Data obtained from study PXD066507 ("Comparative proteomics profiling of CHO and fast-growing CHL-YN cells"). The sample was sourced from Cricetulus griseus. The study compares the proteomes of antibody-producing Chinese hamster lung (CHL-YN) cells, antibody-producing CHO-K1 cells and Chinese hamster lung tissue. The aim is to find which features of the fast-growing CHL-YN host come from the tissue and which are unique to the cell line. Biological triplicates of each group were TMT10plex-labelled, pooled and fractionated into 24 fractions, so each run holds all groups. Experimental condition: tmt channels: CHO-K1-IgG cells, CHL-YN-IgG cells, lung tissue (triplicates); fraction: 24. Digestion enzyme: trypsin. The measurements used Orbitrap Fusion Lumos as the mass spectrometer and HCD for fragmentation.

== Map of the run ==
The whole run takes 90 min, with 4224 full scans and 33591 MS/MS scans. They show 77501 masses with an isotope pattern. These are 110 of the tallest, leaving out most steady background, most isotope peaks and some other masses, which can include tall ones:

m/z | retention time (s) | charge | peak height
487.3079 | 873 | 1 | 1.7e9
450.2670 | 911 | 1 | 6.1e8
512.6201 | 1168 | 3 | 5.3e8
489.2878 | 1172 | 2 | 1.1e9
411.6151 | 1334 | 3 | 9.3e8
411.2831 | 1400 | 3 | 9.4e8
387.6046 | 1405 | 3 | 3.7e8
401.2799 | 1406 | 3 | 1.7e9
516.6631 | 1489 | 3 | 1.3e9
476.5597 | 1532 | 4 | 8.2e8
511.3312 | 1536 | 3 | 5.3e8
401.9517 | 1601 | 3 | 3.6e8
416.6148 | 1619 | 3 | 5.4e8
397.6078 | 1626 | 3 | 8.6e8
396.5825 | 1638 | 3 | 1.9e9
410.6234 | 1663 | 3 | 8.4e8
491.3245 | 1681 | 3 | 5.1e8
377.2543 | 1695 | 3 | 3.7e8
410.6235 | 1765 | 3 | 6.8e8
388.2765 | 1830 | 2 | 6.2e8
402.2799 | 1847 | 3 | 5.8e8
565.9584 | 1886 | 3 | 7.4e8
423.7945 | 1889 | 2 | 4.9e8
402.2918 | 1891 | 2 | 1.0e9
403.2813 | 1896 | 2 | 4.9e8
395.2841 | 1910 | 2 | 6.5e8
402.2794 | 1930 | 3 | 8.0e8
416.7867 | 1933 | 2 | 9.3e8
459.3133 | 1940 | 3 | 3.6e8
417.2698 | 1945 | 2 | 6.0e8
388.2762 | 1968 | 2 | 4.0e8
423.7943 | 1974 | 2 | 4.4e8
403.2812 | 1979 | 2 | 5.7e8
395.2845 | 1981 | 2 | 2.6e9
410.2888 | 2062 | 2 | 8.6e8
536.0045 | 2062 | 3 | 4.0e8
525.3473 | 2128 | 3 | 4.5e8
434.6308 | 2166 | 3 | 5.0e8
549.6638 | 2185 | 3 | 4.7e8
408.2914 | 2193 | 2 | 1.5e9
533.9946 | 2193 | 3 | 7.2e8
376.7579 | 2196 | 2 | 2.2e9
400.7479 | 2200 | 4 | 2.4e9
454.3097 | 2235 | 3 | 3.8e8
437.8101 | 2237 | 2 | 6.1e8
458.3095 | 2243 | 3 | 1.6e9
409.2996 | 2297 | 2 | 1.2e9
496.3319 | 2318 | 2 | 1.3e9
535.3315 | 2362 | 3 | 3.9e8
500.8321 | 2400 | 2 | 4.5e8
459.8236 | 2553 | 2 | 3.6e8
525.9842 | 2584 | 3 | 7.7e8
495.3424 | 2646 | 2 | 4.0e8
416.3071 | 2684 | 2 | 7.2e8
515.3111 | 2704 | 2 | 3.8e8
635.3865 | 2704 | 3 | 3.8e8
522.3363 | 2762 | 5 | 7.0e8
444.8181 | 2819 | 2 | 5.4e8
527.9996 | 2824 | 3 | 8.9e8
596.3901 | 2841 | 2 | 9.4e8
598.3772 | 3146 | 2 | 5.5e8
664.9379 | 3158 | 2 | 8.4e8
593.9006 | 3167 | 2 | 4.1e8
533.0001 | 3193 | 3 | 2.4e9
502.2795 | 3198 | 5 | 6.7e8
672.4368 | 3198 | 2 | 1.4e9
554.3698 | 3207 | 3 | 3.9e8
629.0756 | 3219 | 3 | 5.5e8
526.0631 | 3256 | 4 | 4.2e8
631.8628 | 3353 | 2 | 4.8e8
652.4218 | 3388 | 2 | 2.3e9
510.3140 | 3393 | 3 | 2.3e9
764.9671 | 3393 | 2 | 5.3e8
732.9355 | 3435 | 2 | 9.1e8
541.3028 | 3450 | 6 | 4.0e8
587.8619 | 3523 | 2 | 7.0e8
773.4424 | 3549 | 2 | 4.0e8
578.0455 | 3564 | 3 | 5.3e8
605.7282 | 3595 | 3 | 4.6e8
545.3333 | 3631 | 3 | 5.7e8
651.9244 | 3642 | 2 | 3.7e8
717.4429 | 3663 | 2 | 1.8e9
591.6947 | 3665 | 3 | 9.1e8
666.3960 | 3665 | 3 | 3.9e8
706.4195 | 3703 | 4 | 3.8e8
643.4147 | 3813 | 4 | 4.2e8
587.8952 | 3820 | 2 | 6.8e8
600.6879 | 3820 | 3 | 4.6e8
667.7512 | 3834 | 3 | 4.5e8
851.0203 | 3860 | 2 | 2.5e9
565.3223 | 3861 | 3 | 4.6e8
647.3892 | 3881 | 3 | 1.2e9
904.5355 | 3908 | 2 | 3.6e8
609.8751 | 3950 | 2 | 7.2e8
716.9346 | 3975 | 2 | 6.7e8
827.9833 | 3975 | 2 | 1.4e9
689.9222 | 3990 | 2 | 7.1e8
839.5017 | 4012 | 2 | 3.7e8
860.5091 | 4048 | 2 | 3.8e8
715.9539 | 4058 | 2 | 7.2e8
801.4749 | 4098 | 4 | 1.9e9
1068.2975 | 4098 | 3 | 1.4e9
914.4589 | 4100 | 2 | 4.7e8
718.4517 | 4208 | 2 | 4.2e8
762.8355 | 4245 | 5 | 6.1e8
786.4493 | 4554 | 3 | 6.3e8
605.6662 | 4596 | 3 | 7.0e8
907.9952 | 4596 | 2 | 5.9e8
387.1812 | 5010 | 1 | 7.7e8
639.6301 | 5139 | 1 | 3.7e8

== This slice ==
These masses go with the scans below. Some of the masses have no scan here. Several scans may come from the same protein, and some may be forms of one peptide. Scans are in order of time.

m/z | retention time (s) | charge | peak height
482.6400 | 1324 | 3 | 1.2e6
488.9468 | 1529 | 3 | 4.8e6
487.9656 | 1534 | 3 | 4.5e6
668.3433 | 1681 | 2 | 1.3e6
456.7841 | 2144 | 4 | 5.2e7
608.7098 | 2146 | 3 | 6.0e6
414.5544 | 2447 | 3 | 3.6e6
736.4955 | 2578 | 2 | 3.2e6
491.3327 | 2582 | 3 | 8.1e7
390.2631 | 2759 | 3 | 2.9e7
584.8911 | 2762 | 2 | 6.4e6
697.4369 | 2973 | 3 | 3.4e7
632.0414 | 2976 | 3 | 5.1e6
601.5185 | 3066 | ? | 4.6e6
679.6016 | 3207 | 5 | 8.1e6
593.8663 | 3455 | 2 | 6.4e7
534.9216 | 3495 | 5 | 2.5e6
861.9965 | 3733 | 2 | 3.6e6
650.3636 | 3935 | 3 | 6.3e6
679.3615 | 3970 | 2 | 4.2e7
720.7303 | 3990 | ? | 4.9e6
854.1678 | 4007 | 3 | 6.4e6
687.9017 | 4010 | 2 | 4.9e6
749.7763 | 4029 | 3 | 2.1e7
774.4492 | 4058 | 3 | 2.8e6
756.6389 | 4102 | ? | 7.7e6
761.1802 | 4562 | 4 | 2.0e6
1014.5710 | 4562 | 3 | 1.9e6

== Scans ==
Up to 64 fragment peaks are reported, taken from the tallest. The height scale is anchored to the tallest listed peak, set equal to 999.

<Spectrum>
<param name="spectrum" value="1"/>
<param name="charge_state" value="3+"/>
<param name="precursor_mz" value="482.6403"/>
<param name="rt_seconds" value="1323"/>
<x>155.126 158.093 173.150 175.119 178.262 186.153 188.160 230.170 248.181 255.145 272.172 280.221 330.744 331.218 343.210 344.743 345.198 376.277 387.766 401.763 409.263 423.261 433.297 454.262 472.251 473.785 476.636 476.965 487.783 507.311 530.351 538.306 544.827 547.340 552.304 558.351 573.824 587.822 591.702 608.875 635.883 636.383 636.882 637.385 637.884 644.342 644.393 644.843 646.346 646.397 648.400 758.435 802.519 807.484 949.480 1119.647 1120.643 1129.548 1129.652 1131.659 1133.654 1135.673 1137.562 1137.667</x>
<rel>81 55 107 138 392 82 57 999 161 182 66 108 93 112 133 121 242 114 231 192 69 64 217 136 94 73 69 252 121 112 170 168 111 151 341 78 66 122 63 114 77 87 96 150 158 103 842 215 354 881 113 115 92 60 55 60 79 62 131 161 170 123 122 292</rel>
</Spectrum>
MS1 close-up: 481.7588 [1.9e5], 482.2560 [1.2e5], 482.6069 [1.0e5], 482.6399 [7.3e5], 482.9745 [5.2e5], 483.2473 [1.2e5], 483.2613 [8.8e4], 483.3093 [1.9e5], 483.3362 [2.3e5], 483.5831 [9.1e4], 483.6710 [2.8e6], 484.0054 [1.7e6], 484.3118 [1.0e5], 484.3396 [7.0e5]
Assignment: [+229.1629]-TK[+229.1629]NPNGK[+229.1629] (high)
Annotated peaks:
cleaved tag: 230.170
b1: 331.218
b2(2+): 344.743
y1: 376.277
b3(2+): 401.763
y2: 433.297
precursor-H2O(3+): 476.636
precursor-NH3(3+): 476.965
b5(2+): 507.311
y3: 547.340
y6(2+): 558.351
y4: 644.393
y5: 758.435
b3: 802.519

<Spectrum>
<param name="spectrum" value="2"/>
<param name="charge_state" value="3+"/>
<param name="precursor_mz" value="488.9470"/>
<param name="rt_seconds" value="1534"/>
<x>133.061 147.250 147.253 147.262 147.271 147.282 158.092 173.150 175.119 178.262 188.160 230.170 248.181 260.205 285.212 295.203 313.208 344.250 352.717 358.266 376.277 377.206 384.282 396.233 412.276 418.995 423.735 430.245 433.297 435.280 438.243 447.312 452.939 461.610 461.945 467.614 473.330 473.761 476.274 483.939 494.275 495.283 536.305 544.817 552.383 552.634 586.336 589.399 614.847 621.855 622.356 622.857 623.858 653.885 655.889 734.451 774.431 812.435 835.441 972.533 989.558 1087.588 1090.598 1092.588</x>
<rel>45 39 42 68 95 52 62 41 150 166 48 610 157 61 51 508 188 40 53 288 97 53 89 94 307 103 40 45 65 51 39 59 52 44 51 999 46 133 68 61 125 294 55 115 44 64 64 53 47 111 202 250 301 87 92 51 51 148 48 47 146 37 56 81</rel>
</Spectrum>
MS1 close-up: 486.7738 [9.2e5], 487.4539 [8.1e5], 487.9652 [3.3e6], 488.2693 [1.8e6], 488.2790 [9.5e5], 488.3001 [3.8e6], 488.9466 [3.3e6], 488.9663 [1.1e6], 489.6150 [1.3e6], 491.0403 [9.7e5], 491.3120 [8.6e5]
Assignment: [+229.1629]-M[+15.9949]VPTSDK[+229.1629]GR (high)
Annotated peaks:
y1-NH3: 158.092
y1: 175.119
cleaved tag: 230.170
y3(2+): 295.203
y4(2+): 352.717
b1: 377.206
y5(2+): 396.233
b2-CH4SO: 412.276
y6-NH3(2+): 438.243
precursor-CH4SO(3+): 467.614
b2: 476.274
y7(2+): 495.283
y8-NH3(2+): 536.305
y8(2+): 544.817
y3: 589.399
y5-NH3: 774.431
b6-CH4SO: 812.435
y7-NH3: 972.533
y7: 989.558

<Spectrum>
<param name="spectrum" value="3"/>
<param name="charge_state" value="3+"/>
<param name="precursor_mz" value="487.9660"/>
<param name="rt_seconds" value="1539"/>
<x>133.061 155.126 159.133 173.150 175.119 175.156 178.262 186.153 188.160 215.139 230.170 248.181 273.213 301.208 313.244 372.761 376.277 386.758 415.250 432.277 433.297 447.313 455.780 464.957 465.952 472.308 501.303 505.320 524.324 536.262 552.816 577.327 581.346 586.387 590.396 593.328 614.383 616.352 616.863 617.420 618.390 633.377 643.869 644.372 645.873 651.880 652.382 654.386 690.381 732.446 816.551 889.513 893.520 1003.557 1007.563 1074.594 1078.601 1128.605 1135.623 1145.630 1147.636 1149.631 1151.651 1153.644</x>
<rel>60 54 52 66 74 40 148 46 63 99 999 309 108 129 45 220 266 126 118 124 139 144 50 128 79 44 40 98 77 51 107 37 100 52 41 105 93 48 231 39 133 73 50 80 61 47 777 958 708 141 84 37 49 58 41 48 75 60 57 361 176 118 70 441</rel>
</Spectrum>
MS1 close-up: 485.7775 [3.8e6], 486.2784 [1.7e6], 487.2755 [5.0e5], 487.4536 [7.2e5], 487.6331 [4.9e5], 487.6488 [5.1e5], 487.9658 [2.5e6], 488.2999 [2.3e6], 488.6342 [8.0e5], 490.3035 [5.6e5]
Assignment: [+229.1629]-ANK[+229.1629]PC[+57.0215]GK[+229.1629] (high)
Annotated peaks:
cleaved tag: 230.170
a1: 273.213
b1: 301.208
y1: 376.277
b3(2+): 386.758
b2: 415.250
y2: 433.297
y5(2+): 524.324
y6(2+): 581.346
y3: 593.328
y4: 690.381

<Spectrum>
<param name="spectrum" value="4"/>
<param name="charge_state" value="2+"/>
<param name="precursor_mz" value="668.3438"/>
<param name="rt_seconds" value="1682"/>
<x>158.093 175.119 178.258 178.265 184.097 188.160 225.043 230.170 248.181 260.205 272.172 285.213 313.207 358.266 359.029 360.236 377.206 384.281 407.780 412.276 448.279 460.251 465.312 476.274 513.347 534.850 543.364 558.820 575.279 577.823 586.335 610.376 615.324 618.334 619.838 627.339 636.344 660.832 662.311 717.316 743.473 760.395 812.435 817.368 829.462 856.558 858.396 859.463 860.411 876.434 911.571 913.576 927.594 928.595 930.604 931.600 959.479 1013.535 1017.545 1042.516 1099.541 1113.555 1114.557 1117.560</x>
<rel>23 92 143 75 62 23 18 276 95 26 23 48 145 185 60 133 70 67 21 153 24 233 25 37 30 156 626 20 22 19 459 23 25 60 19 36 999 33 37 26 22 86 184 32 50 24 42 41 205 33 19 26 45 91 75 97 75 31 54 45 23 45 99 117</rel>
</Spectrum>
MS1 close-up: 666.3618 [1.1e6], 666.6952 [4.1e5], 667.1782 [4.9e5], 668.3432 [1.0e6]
Assignment: [+229.1629]-M[+15.9949]VPTSDK[+100.0160]GR (low)
Annotated peaks:
y1-NH3: 158.093
y1: 175.119
cleaved tag: 230.170
b1: 377.206
b2-CH4SO: 412.276
a2: 448.279
y3: 460.251
b2: 476.274
y4: 575.279
b4-CH4SO: 610.376
precursor-CH4SO(2+): 636.344
y5: 662.311
b6-CH4SO: 812.435
y7: 860.411
b6: 876.434
y8: 959.479

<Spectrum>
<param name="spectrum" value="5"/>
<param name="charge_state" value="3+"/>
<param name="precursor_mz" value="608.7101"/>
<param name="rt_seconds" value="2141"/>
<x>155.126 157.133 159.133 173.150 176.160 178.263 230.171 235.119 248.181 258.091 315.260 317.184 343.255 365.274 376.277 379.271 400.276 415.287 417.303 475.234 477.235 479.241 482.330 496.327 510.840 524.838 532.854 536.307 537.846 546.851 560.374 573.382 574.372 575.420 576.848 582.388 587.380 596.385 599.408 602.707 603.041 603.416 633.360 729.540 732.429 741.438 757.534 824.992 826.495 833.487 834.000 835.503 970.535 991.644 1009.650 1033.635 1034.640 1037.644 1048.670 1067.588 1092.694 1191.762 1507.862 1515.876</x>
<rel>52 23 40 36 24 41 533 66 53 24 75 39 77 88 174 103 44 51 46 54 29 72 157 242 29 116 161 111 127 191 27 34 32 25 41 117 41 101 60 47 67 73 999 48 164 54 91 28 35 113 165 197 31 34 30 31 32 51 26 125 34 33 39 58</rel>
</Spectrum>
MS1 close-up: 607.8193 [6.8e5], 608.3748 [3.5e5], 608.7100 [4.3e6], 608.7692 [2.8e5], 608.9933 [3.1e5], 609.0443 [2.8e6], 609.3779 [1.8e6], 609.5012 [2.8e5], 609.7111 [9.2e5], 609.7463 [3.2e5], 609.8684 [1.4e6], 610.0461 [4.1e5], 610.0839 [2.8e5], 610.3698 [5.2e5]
Assignment: [+229.1629]-IGK[+229.1629]PHTVPC[+57.0215]K[+229.1629] (high)
Annotated peaks:
cleaved tag: 230.171
int PH: 235.119
int PC[+57.0215]: 258.091
a1: 315.260
y3(2+): 317.184
b1: 343.255
y1: 376.277
b3(2+): 379.271
b2: 400.276
int GK[+229.1629]: 415.287
b5(2+): 496.327
y2: 536.307
b6-H2O(2+): 537.846
b6(2+): 546.851
b7-H2O(2+): 587.380
b7(2+): 596.385
precursor-H2O(3+): 602.707
precursor-NH3(3+): 603.041
y3: 633.360
a3: 729.540
y4: 732.429
y9(2+): 741.438
b3: 757.534
y6: 970.535
b5: 991.644
y7: 1067.588
b6: 1092.694
b7: 1191.762

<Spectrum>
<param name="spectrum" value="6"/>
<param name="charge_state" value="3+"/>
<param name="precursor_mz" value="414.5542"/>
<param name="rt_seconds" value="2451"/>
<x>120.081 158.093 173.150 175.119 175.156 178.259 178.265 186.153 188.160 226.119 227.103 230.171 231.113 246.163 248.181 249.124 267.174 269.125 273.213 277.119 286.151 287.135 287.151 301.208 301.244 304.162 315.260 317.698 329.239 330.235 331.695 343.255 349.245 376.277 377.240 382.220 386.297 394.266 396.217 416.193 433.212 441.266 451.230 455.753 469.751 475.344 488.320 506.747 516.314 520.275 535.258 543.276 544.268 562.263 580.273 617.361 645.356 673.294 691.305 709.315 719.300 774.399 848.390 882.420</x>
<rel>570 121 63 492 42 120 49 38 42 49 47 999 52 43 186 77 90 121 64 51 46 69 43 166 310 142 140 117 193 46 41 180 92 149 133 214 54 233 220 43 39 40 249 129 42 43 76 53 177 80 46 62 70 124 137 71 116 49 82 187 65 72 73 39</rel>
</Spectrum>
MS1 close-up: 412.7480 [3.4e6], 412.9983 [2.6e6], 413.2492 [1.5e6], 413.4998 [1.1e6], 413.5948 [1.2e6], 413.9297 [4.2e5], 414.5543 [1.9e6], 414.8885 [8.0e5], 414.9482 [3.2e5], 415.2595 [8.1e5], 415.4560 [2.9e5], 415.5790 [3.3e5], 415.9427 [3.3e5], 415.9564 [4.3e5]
Assignment: [+229.1629]-FREEFER (high)
Annotated peaks:
imm F: 120.081
y1-NH3: 158.093
y1: 175.119
y3(2+): 226.119
cleaved tag: 230.171
int EF-CO: 249.124
b2(2+): 267.174
int EF: 277.119
y2-H2O: 286.151
y2-NH3: 287.135
y2: 304.162
b3(2+): 331.695
a1: 349.245
b1: 377.240
b4(2+): 396.217
y6(2+): 433.212
y3: 451.230
b5(2+): 469.751
b2-NH3: 516.314
y4-H2O: 562.263
y4: 580.273
b3-NH3: 645.356
y5-H2O: 691.305
y5: 709.315
b4-NH3: 774.399
y6-NH3: 848.390

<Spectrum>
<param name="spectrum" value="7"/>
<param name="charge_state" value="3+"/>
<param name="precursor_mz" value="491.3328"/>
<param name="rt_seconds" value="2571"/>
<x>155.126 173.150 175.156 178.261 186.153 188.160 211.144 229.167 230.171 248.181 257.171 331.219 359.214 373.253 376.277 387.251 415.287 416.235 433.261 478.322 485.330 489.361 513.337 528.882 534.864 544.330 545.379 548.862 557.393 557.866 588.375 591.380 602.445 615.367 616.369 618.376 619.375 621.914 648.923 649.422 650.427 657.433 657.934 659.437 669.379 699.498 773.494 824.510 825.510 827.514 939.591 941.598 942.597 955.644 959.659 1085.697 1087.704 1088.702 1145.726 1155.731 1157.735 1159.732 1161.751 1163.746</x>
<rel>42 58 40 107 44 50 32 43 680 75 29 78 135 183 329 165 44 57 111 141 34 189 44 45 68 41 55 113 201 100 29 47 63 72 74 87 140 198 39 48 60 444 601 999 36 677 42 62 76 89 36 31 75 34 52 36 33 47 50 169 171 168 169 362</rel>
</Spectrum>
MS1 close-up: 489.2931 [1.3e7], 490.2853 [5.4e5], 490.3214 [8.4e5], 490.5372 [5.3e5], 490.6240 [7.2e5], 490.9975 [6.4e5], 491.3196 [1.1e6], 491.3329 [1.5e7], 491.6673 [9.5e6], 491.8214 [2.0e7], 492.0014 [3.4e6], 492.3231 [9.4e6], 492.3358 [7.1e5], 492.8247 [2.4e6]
Assignment: [+229.1629]-EGK[+229.1629]PLLK[+229.1629] (high)
Annotated peaks:
cleaved tag: 230.171
a1: 331.219
b1: 359.214
y1: 376.277
b3(2+): 387.251
b2: 416.235
precursor-H2O(3+): 485.330
y2: 489.361
y5(2+): 528.882
b6(2+): 548.862
y6(2+): 557.393
y3: 602.445
y4: 699.498
b3: 773.494

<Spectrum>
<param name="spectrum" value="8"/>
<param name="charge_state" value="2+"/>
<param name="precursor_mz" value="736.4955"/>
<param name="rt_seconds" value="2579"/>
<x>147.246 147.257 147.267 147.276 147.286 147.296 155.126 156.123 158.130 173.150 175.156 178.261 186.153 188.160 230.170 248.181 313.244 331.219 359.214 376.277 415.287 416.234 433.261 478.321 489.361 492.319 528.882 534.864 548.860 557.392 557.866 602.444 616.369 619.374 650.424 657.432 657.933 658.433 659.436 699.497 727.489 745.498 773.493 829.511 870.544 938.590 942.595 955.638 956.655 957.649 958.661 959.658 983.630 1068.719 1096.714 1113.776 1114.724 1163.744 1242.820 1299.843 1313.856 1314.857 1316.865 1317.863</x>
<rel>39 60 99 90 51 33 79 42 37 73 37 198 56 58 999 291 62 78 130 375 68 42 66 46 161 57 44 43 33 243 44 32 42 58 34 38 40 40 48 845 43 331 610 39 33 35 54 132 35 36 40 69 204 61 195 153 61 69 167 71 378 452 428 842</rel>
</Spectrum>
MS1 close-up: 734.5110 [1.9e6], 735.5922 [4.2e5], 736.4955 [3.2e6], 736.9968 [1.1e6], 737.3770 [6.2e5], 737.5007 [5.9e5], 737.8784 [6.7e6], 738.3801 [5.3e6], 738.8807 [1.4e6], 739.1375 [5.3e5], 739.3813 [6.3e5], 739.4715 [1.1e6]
The same neutral mass as scan 7, in a different charge state and at about the same time. Recurring here: that scan's b3, b6(2+), y1, y2, y3, y4, y5(2+) and y6(2+).
Assignment: [+229.1629]-EGK[+229.1629]PLLK[+229.1629] (high)
Annotated peaks:
cleaved tag: 230.170
a1: 331.219
b1: 359.214
y1: 376.277
b2: 416.234
y2: 489.361
b5(2+): 492.319
y5(2+): 528.882
b6(2+): 548.860
y6(2+): 557.392
y3: 602.444
y4: 699.497
precursor-H2O(2+): 727.489
a3: 745.498
b3: 773.493
b4: 870.544
a5: 955.638
b5: 983.630
a6: 1068.719
b6: 1096.714
y6: 1113.776

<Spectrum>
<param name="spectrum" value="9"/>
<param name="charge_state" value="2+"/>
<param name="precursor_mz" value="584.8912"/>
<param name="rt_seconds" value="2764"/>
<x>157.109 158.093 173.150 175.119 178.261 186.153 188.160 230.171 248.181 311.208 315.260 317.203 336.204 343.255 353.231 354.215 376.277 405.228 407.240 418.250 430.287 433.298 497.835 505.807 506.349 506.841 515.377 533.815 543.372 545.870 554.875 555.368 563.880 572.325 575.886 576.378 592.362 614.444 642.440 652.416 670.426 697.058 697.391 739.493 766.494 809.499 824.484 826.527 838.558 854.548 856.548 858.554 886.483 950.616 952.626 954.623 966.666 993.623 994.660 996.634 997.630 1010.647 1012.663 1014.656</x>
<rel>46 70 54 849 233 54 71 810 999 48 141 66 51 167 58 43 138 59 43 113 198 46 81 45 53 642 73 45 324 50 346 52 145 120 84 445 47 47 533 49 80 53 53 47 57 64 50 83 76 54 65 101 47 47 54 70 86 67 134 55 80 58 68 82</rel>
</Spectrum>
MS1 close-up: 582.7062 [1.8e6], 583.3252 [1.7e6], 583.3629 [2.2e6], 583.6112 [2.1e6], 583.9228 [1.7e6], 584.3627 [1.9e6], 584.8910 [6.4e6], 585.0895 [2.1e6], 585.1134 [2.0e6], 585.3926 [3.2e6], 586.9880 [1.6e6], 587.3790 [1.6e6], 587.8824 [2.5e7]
Assignment: [+229.1629]-LSIVPVRR (high)
Annotated peaks:
y1-H2O: 157.109
y1-NH3: 158.093
y1: 175.119
cleaved tag: 230.171
a1: 315.260
b1: 343.255
int PVR: 353.231
b2: 430.287
b7(2+): 497.835
a3: 515.377
b3: 543.372
precursor-H2O(2+): 575.886
precursor-NH3(2+): 576.378
a4: 614.444
b4: 642.440
b5: 739.493
y7-NH3: 809.499
y7: 826.527
b6: 838.558
a7: 966.666
b7: 994.660

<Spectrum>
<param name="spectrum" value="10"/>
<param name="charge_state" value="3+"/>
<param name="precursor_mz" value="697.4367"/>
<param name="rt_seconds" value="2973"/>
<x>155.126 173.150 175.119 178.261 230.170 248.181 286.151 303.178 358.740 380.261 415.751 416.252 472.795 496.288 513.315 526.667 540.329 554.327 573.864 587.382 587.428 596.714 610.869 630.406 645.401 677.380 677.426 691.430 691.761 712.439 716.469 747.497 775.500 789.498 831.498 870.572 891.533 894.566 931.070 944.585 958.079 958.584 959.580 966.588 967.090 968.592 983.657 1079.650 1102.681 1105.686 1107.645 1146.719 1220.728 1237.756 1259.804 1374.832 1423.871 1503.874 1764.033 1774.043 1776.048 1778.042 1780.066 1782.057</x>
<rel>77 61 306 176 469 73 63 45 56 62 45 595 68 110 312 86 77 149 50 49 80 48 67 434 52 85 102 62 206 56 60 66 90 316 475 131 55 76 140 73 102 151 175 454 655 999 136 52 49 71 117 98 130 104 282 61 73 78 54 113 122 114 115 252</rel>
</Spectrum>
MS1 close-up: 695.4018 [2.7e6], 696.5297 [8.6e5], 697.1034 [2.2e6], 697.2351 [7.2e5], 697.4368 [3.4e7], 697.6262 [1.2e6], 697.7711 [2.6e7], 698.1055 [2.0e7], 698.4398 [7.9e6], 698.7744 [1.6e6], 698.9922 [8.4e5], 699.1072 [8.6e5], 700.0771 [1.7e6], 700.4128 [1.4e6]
Assignment: [+229.1629]-K[+229.1629]EDLYLK[+229.1629]PIQR (high)
Annotated peaks:
y1: 175.119
cleaved tag: 230.170
y2-NH3: 286.151
y2: 303.178
b2(2+): 358.740
b3(2+): 416.252
b4(2+): 472.795
y4-NH3: 496.288
y4: 513.315
b5(2+): 554.327
y7(2+): 573.864
b1: 587.428
b6(2+): 610.869
y8(2+): 630.406
precursor-H2O(3+): 691.430
precursor-NH3(3+): 691.761
b2: 716.469
int LYLK[+229.1629]: 747.497
b7(2+): 789.498
b3: 831.498
y5: 870.572
b9(2+): 894.566
b4: 944.585
y6: 983.657
a5: 1079.650
b5: 1107.645
y7: 1146.719
b6: 1220.728
y8: 1259.804
y9: 1374.832
y10: 1503.874

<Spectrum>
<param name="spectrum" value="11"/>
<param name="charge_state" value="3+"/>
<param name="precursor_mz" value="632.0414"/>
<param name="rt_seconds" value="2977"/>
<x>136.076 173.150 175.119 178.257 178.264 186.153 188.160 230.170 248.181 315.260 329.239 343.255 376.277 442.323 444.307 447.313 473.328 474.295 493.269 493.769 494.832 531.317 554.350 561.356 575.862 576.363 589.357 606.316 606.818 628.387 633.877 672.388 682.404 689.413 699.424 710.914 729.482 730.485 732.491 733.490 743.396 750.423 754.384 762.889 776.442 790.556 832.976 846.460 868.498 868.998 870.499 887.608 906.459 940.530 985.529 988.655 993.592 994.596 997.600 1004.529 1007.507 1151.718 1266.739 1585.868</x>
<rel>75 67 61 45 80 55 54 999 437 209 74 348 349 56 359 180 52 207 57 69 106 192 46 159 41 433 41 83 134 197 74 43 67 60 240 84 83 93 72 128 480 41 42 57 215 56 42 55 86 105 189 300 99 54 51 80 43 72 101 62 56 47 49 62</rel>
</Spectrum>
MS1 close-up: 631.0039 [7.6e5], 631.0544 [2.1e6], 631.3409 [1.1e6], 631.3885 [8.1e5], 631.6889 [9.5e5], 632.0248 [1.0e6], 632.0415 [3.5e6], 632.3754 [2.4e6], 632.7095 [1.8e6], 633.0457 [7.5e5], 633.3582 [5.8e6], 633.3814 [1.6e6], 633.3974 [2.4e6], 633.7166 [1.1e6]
Assignment: [+229.1629]-IMGPN[+0.9840]YTPGK[+229.1629]K[+229.1629] (high)
Annotated peaks:
imm Y: 136.076
cleaved tag: 230.170
a1: 315.260
b1: 343.255
y1: 376.277
y4(2+): 444.307
b2: 474.295
y5(2+): 494.832
b3: 531.317
y6(2+): 576.363
y7(2+): 633.877
y8(2+): 682.404
y9(2+): 710.914
b5: 743.396
y10(2+): 776.442
y3: 790.556
y4: 887.608
b6: 906.459
y5: 988.655
b7: 1007.507
y6: 1151.718
y7: 1266.739

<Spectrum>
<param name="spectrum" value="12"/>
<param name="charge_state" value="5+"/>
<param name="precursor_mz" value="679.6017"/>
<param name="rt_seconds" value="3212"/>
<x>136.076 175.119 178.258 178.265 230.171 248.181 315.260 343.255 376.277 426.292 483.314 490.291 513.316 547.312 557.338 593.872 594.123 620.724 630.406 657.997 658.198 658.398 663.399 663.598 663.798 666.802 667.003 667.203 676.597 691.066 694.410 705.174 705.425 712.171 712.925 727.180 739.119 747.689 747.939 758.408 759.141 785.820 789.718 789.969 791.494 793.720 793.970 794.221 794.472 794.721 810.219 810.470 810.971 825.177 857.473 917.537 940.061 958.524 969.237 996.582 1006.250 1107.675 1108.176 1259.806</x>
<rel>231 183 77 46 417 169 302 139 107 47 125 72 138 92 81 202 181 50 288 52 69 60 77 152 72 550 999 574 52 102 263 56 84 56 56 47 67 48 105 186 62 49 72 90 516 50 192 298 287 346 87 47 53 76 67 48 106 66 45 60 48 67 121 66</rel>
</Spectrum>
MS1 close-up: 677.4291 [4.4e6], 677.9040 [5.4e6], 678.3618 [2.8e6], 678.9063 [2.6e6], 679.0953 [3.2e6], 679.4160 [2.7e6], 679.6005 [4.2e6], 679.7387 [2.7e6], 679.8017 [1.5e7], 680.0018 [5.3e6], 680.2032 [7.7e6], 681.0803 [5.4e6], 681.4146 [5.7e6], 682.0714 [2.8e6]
Compared with scan 10, the neutral mass is about 1303.68 Da heavier. The peaks in common include scan 10's y1, y4, y8 and y8(2+).
Assignment: [+229.1629]-IM[+15.9949]GPNYTPGK[+229.1629]K[+229.1629]EDLYLK[+229.1629]PIQR (high)
Annotated peaks:
imm Y: 136.076
y1: 175.119
cleaved tag: 230.171
a1: 315.260
b1: 343.255
b2-CH4SO: 426.292
b3-CH4SO: 483.314
b2: 490.291
y4: 513.316
b3: 547.312
y8(2+): 630.406
precursor-CH4SO(5+): 666.802
precursor-CH4SO(5+) M+1: 667.003
precursor-CH4SO(5+) M+2: 667.203
b5-CH4SO: 694.410
b5: 758.408
y13(3+): 759.141
y14(3+): 791.494
y15(3+): 825.177
b6-CH4SO: 857.473
y17(3+): 917.537
b7-CH4SO: 958.524
y8: 1259.806

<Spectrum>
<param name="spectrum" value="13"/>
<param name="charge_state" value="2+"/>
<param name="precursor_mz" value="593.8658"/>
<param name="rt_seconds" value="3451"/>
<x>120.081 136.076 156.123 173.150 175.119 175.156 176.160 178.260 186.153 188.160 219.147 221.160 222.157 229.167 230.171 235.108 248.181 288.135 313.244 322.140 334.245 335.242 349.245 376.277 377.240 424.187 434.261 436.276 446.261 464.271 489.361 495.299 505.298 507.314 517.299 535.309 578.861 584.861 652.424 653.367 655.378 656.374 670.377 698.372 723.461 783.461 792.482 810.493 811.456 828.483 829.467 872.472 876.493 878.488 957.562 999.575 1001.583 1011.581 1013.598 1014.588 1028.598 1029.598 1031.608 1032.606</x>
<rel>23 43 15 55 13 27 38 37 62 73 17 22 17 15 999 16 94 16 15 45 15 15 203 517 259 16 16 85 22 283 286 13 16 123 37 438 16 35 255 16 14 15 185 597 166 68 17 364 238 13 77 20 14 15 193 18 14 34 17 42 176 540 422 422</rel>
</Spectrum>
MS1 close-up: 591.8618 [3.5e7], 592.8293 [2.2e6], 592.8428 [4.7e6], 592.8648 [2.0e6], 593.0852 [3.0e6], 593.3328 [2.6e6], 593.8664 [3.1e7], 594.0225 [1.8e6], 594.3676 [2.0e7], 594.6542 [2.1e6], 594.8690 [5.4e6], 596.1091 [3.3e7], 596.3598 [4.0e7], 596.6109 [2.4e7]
Assignment: none found

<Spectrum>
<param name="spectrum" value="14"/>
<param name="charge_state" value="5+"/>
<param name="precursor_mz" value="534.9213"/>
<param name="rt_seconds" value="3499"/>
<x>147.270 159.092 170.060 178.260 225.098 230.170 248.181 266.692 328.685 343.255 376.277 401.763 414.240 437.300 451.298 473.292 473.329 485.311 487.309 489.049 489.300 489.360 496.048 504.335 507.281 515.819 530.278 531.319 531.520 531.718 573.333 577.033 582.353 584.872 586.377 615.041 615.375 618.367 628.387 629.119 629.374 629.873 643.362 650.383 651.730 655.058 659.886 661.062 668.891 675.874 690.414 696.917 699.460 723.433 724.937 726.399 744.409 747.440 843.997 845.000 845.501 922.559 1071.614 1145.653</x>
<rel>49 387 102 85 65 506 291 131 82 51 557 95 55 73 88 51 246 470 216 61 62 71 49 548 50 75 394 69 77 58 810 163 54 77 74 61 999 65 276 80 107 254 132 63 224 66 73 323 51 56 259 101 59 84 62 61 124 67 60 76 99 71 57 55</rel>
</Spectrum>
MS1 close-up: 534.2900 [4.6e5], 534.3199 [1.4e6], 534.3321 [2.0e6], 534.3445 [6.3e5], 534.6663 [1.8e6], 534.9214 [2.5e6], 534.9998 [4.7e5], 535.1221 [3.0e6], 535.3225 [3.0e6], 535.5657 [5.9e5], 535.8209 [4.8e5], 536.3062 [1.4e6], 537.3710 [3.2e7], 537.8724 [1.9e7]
Assignment: [+229.1629]-K[+229.1629]QSVEDILK[+229.1629]DHWQK[+229.1629] (high)
Annotated peaks:
imm W: 159.092
cleaved tag: 230.170
y1: 376.277
b3(2+): 401.763
y4(2+): 414.240
b4(2+): 451.298
int K[+229.1629]D: 473.292
y2-NH3: 487.309
y2: 504.335
b5(2+): 515.819
precursor-H2O(5+): 531.319
precursor-NH3(5+): 531.520
precursor-NH3(5+) M+1: 531.718
b6(2+): 573.333
b9(3+): 577.033
int LK[+229.1629]D: 586.377
b10(3+): 615.375
b7(2+): 629.873
y6(2+): 650.383
b11(3+): 661.062
y3: 690.414
int DILK[+229.1629]: 699.460
int LK[+229.1629]DH: 723.433
b10(2+): 922.559
b6: 1145.653

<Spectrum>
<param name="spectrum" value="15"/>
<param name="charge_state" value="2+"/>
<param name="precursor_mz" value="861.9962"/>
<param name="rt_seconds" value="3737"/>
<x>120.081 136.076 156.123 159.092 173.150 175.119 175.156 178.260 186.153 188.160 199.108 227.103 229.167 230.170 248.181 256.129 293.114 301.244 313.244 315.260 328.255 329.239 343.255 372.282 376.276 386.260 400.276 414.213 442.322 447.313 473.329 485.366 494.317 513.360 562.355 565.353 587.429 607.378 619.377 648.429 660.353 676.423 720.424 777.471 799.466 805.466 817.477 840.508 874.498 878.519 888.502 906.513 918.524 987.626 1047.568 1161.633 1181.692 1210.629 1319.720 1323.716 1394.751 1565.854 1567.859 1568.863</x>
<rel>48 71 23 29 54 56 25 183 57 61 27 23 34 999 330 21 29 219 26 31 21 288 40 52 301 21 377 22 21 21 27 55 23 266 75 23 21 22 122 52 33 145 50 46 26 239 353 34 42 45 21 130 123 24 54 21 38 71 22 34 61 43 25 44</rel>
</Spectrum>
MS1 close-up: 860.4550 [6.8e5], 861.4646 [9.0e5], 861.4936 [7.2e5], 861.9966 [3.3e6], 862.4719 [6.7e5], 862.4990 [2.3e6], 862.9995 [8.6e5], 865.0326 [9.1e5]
Assignment: [+229.1629]-VALYETPTGWK[+229.1629] (high)
Annotated peaks:
imm Y: 136.076
imm W: 159.092
int TP: 199.108
cleaved tag: 230.170
int PTG: 256.129
int YE: 293.114
a1: 301.244
b1: 329.239
a2: 372.282
y1: 376.276
b2: 400.276
a3: 485.366
b3: 513.360
y2: 562.355
y3: 619.377
a4: 648.429
b4: 676.423
y4: 720.424
a5: 777.471
y5-H2O: 799.466
b5: 805.466
y5: 817.477
a6: 878.519
b6-H2O: 888.502
b6: 906.513
y6: 918.524
y7: 1047.568
b9: 1161.633
y8: 1210.629
y9: 1323.716
y10: 1394.751

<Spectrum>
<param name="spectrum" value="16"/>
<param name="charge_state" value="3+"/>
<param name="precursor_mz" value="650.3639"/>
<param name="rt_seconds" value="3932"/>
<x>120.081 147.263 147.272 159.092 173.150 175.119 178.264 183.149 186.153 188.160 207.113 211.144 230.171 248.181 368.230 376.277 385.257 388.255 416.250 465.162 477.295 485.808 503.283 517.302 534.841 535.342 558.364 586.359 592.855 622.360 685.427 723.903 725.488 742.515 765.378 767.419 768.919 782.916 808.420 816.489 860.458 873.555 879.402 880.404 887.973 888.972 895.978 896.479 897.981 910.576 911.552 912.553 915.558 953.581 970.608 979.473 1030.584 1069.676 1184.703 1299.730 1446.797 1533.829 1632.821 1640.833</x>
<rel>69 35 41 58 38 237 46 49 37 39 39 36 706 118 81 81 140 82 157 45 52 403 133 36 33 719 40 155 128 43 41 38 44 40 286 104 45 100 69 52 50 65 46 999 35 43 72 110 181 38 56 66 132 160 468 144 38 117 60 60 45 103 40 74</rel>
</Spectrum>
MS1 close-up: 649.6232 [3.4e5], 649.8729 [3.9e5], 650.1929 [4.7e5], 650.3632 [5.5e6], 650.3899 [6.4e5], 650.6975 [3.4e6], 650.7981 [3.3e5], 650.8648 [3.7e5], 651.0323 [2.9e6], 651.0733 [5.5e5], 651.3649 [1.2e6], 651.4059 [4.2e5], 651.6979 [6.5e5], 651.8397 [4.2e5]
Assignment: [+229.1629]-WSFDDVPMK[+229.1629]PLR (high)
Annotated peaks:
imm F: 120.081
imm W: 159.092
y1: 175.119
int PL-CO: 183.149
int PL: 211.144
cleaved tag: 230.171
y3-NH3: 368.230
y3: 385.257
a1: 388.255
b1: 416.250
int SFDD: 465.162
y6-NH3(2+): 477.295
y6(2+): 485.808
b2: 503.283
y7(2+): 535.342
int PMK[+229.1629]: 586.359
y8(2+): 592.855
a3: 622.360
int VPMK[+229.1629]: 685.427
y10(2+): 723.903
y4-NH3: 725.488
y4: 742.515
b4: 765.378
y11(2+): 767.419
b9(2+): 782.916
y5: 873.555
b5: 880.404
y6-NH3: 953.581
y6: 970.608
b6: 979.473
y7: 1069.676
y8: 1184.703
y9: 1299.730
y10: 1446.797
y11: 1533.829

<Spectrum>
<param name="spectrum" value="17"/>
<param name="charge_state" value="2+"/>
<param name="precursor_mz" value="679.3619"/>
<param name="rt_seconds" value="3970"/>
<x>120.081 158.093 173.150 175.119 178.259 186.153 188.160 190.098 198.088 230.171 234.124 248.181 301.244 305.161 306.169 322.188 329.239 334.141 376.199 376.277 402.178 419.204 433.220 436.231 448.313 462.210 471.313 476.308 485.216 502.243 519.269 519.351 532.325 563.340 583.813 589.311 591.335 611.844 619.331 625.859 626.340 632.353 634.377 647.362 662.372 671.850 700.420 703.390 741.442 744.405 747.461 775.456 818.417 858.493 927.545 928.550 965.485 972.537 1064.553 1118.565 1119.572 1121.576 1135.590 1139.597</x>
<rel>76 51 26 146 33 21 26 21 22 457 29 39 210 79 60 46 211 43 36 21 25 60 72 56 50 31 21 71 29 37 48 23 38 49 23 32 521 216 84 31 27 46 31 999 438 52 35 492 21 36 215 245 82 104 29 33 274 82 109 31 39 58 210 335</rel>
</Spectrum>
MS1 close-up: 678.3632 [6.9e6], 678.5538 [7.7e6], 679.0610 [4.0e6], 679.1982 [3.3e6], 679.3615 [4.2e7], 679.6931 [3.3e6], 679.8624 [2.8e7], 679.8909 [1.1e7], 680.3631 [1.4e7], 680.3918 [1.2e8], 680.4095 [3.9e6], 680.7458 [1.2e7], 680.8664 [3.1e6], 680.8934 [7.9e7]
Assignment: [+229.1629]-VFDAIM[+15.9949]NFR (high)
Annotated peaks:
imm F: 120.081
y1-NH3: 158.093
y1: 175.119
cleaved tag: 230.171
a1: 301.244
y2-NH3: 305.161
y2: 322.188
b1: 329.239
int FDA: 334.141
y3-NH3: 419.204
y3: 436.231
a2: 448.313
b2: 476.308
y4-CH4SO: 519.269
a3: 563.340
b3: 591.335
y5-CH4SO: 632.353
a4: 634.377
precursor-CH4SO(2+): 647.362
b4: 662.372
y6-CH4SO: 703.390
a5: 747.461
b5: 775.456
y7-CH4SO: 818.417
b6-CH4SO: 858.493
y8-CH4SO: 965.485
b7-CH4SO: 972.537

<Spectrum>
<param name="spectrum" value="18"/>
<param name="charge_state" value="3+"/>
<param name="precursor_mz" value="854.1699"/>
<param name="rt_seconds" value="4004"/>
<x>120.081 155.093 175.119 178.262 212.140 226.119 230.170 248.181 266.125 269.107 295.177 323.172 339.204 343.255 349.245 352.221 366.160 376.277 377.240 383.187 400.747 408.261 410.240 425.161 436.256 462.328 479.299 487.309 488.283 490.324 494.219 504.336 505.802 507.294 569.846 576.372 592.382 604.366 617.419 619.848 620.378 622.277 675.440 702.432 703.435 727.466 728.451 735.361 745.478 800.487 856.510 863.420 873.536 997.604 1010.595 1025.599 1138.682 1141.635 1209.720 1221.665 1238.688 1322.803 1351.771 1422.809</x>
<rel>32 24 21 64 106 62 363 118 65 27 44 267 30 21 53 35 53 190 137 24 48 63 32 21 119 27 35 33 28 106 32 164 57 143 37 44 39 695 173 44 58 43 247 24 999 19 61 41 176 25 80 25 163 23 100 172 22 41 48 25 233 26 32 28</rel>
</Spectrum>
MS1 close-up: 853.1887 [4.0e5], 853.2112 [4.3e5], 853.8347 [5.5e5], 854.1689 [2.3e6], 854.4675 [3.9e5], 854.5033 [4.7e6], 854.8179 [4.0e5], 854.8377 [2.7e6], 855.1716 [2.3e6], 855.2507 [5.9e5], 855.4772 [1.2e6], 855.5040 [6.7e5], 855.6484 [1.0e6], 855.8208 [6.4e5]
Assignment: [+229.1629]-FINVPPQIALPMHQQLQK[+229.1629] (high)
Annotated peaks:
imm F: 120.081
int PQ: 226.119
cleaved tag: 230.170
int HQ: 266.125
int MH: 269.107
int PPQ: 323.172
int PQI: 339.204
a1: 349.245
int PMH: 366.160
y1: 376.277
b1: 377.240
int PQIA: 410.240
int PPQI: 436.256
a2: 462.328
y2-NH3: 487.309
b2: 490.324
int PMHQ: 494.219
y2: 504.336
y6(2+): 505.802
int PPQIA: 507.294
a3: 576.372
b3: 604.366
y3: 617.419
y8(2+): 619.848
int PPQIAL: 620.378
int PMHQQ: 622.277
a4: 675.440
b4: 703.435
y4-H2O: 727.466
y4-NH3: 728.451
int PMHQQL: 735.361
y4: 745.478
b5: 800.487
y5-NH3: 856.510
y5: 873.536
a7: 997.604
y6: 1010.595
b7: 1025.599
b8: 1138.682
y7: 1141.635
b9: 1209.720
y8-NH3: 1221.665
y8: 1238.688
b10: 1322.803
y9: 1351.771
y10: 1422.809

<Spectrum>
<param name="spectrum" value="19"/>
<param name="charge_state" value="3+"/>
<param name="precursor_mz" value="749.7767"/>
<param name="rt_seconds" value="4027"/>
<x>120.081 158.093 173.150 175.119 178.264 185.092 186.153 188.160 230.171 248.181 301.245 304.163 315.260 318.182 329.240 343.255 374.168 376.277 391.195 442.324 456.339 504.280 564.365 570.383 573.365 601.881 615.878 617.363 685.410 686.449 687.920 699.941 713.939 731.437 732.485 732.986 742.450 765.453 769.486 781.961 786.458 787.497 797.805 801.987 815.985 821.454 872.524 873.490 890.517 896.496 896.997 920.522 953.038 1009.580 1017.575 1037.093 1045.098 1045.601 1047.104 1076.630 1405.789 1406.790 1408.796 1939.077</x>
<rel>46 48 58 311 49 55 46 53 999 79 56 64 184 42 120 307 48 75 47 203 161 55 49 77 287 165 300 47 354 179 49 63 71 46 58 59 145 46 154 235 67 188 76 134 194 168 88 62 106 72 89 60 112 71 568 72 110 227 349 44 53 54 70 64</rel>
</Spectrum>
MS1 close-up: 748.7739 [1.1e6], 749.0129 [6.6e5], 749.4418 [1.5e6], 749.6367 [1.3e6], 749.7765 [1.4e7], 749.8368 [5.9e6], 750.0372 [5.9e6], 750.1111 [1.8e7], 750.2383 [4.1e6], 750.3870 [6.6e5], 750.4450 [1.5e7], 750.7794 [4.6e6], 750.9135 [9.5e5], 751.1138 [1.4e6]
Assignment: [+229.1629]-LLNDTSK[+229.1629]PVGFLLSER (high)
Annotated peaks:
imm F: 120.081
y1-NH3: 158.093
y1: 175.119
cleaved tag: 230.171
y2: 304.163
a1: 315.260
int GFL: 318.182
b1: 343.255
y3-NH3: 374.168
y3: 391.195
b2: 456.339
y4: 504.280
b3: 570.383
b7(2+): 615.878
y5: 617.363
b4: 685.410
y10(2+): 687.920
b9(2+): 713.939
y11(2+): 731.437
b10(2+): 742.450
y12(2+): 781.961
b5: 786.458
b11(2+): 815.985
y7: 821.454
b12(2+): 872.524
b6: 873.490
y14(2+): 896.496
y14(2+) M+1: 896.997
y8: 920.522
y15(2+): 953.038
y9: 1017.575

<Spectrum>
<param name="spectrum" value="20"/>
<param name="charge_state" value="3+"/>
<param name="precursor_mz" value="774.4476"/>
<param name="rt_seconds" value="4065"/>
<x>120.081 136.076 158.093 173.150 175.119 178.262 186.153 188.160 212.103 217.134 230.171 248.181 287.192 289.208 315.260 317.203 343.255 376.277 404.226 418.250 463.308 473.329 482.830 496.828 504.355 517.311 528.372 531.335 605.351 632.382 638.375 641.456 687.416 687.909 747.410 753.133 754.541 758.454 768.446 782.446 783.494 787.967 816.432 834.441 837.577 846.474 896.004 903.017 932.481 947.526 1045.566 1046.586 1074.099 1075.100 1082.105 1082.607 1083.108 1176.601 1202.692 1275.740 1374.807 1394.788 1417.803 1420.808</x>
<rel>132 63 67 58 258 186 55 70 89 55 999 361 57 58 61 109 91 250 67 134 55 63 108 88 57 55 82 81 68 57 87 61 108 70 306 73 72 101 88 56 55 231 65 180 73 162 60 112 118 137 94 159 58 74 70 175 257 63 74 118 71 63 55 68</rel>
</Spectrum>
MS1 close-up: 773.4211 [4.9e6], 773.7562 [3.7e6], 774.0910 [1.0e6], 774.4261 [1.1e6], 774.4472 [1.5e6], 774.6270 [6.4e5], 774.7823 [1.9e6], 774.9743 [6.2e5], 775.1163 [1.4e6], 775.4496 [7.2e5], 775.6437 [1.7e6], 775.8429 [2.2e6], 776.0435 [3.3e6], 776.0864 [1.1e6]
Assignment: [+229.1629]-STLTDSLVC[+57.0215]K[+229.1629]AGIIASAR (high)
Annotated peaks:
y1-NH3: 158.093
y1: 175.119
cleaved tag: 230.171
a1: 289.208
b1: 317.203
y4: 404.226
b2: 418.250
y5: 517.311
b3: 531.335
b4: 632.382
y10(2+): 638.375
y7: 687.416
y11(2+): 687.909
b5: 747.410
y8: 758.454
precursor-H2O(3+): 768.446
b10(2+): 782.446
y13(2+): 787.967
b6-H2O: 816.432
b6: 834.441
b12(2+): 846.474
y15(2+): 896.004
b13(2+): 903.017
b7: 947.526
b8: 1046.586
y10: 1275.740
y11: 1374.807

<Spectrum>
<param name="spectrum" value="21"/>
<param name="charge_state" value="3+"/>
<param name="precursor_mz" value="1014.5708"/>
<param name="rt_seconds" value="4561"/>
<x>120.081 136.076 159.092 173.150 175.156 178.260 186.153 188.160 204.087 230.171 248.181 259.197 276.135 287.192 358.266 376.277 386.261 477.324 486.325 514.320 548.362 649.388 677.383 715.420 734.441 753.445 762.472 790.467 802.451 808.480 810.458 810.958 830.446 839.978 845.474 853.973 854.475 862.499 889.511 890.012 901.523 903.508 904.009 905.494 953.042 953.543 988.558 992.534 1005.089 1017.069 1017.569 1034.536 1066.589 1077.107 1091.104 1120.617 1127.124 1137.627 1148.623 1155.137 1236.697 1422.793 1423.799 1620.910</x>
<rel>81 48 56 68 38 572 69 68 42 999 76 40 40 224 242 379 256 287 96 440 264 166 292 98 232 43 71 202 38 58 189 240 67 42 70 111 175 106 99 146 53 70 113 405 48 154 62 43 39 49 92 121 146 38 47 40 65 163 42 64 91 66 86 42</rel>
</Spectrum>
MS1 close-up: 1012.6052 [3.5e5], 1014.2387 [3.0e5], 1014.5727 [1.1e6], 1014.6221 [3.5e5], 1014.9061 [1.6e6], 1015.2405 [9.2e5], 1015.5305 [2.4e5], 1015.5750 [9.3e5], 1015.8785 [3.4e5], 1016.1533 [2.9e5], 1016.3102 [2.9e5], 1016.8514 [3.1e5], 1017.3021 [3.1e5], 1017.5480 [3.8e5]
Assignment: [+229.1629]-GVQYLN[+0.9840]EIK[+229.1629]DSVVAGFQWATK[+229.1629] (high)
Annotated peaks:
imm F: 120.081
imm Y: 136.076
imm W: 159.092
cleaved tag: 230.171
a1: 259.197
int FQ: 276.135
b1: 287.192
a2: 358.266
y1: 376.277
b2: 386.261
y2: 477.324
a3: 486.325
b3: 514.320
y3: 548.362
a4: 649.388
b4: 677.383
int N[+0.9840]EIK[+229.1629]: 715.420
y4: 734.441
a5: 762.472
b5: 790.467
b10(2+): 810.458
b10(2+) M+1: 810.958
y5-NH3: 845.474
b11(2+): 853.973
b11(2+) M+1: 854.475
y5: 862.499
b12(2+): 903.508
b12(2+) M+1: 904.009
b6: 905.494
b13(2+): 953.042
b14(2+): 988.558
y6-NH3: 992.534
b15(2+): 1017.069
b15(2+) M+1: 1017.569
b7: 1034.536
y7: 1066.589
y8: 1137.627
y9: 1236.697
y11: 1422.793
y11 M+1: 1423.799

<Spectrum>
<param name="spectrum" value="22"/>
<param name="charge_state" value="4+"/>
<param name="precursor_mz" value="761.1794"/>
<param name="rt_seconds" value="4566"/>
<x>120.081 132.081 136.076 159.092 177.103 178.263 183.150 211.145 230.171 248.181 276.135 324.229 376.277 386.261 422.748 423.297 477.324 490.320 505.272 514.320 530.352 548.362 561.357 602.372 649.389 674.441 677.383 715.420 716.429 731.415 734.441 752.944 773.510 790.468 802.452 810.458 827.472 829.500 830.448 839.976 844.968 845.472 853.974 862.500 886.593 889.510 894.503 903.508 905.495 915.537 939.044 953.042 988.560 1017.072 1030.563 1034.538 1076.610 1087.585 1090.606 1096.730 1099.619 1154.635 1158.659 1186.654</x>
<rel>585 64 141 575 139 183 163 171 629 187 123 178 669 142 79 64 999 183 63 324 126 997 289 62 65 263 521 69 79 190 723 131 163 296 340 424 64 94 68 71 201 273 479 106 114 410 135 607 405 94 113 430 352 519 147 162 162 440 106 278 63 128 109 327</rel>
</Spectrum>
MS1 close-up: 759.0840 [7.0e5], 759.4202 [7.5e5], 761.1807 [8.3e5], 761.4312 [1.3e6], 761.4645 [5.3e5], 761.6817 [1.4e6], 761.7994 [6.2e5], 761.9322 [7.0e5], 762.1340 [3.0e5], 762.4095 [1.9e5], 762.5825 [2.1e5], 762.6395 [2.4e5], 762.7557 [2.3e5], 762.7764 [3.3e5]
Same neutral mass as scan 21, in a different charge state and at about the same time. The peaks in common include scan 21's b13(2+), b14(2+), b15(2+), y1, y2, y3, y4 and y5.
Assignment: [+229.1629]-GVQYLN[+0.9840]EIK[+229.1629]DSVVAGFQWATK[+229.1629] (high)
Annotated peaks:
imm F: 120.081
imm Y: 136.076
imm W: 159.092
cleaved tag: 230.171
int FQ: 276.135
y1: 376.277
b2: 386.261
y5-H2O(2+): 422.748
y2: 477.324
b3: 514.320
y3-H2O: 530.352
y3: 548.362
a4: 649.389
b4: 677.383
int N[+0.9840]EIK[+229.1629]: 715.420
y4-H2O: 716.429
y4: 734.441
b9(2+): 752.944
b5: 790.468
b10(2+): 810.458
b11-H2O(2+): 844.968
y5-NH3: 845.472
b11(2+): 853.974
y5: 862.500
b12-H2O(2+): 894.503
b12(2+): 903.508
b6: 905.495
y13-H2O(2+): 939.044
b13(2+): 953.042
b14(2+): 988.560
b15(2+): 1017.072
b7: 1034.538
b16(2+): 1090.606
b17(2+): 1154.635

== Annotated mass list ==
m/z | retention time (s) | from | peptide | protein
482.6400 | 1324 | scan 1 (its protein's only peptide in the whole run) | [+229.1629]-TK[+229.1629]NPNGK[+229.1629] | Dhcr7 (rests on one peptide)
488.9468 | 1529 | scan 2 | [+229.1629]-M[+15.9949]VPTSDK[+229.1629]GR | EEF2
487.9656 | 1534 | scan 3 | [+229.1629]-ANK[+229.1629]PC[+57.0215]GK[+229.1629] | Bccip
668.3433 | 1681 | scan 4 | [+229.1629]-M[+15.9949]VPTSDK[+100.0160]GR (only a guess) | EEF2, if the peptide is right
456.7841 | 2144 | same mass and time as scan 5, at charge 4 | [+229.1629]-IGK[+229.1629]PHTVPC[+57.0215]K[+229.1629] | RPS2
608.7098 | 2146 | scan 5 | [+229.1629]-IGK[+229.1629]PHTVPC[+57.0215]K[+229.1629] | RPS2
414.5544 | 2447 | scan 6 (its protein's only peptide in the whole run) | [+229.1629]-FREEFER | Phyh (rests on one peptide)
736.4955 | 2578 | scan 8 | [+229.1629]-EGK[+229.1629]PLLK[+229.1629] | EEF2
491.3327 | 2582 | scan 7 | [+229.1629]-EGK[+229.1629]PLLK[+229.1629] | EEF2
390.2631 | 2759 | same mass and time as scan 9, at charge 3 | [+229.1629]-LSIVPVRR | RPS2
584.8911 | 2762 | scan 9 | [+229.1629]-LSIVPVRR | RPS2
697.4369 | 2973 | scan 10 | [+229.1629]-K[+229.1629]EDLYLK[+229.1629]PIQR | EEF2
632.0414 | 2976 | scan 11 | [+229.1629]-IMGPN[+0.9840]YTPGK[+229.1629]K[+229.1629] | EEF2
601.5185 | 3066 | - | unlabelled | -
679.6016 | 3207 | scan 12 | [+229.1629]-IM[+15.9949]GPNYTPGK[+229.1629]K[+229.1629]EDLYLK[+229.1629]PIQR | EEF2
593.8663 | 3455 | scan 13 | unlabelled | -
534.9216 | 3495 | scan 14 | [+229.1629]-K[+229.1629]QSVEDILK[+229.1629]DHWQK[+229.1629] | Pgm1
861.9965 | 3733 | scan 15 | [+229.1629]-VALYETPTGWK[+229.1629] | Pgm1
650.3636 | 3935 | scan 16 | [+229.1629]-WSFDDVPMK[+229.1629]PLR | Bccip
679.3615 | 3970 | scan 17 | [+229.1629]-VFDAIM[+15.9949]NFR | a variant or close relative of EEF2
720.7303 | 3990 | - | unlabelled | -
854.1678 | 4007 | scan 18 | [+229.1629]-FINVPPQIALPMHQQLQK[+229.1629] | Bccip
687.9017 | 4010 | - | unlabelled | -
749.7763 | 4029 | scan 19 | [+229.1629]-LLNDTSK[+229.1629]PVGFLLSER | Bccip
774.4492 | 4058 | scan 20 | [+229.1629]-STLTDSLVC[+57.0215]K[+229.1629]AGIIASAR | EEF2
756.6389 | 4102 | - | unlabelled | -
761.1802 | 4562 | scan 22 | [+229.1629]-GVQYLN[+0.9840]EIK[+229.1629]DSVVAGFQWATK[+229.1629] | EEF2
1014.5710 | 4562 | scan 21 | [+229.1629]-GVQYLN[+0.9840]EIK[+229.1629]DSVVAGFQWATK[+229.1629] | EEF2

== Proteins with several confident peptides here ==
- Scans 2, 7, 8, 10, 11, 12, 17, 20, 21 and 22: 8 peptides of Elongation factor 2 (EEF2, P09445) or of its close relatives. Scan 4 may belong here too.
- Scans 3, 16, 18 and 19: 4 peptides of BRCA2 and CDKN1A-interacting protein (Bccip, G3IGN7). These scans cover residues 167-200, 208-214 and 279-290 of its 313 residues.
- Scans 5 and 9: 2 peptides of Small ribosomal subunit protein uS5 (RPS2, P46791). These scans cover residues 100-107 and 114-123 of its 202 residues.
- Scans 14 and 15: 2 peptides of Phosphoglucomutase-1 (Pgm1, A0A8C2N9R4). These scans cover residues 350-360 and 406-419 of its 562 residues.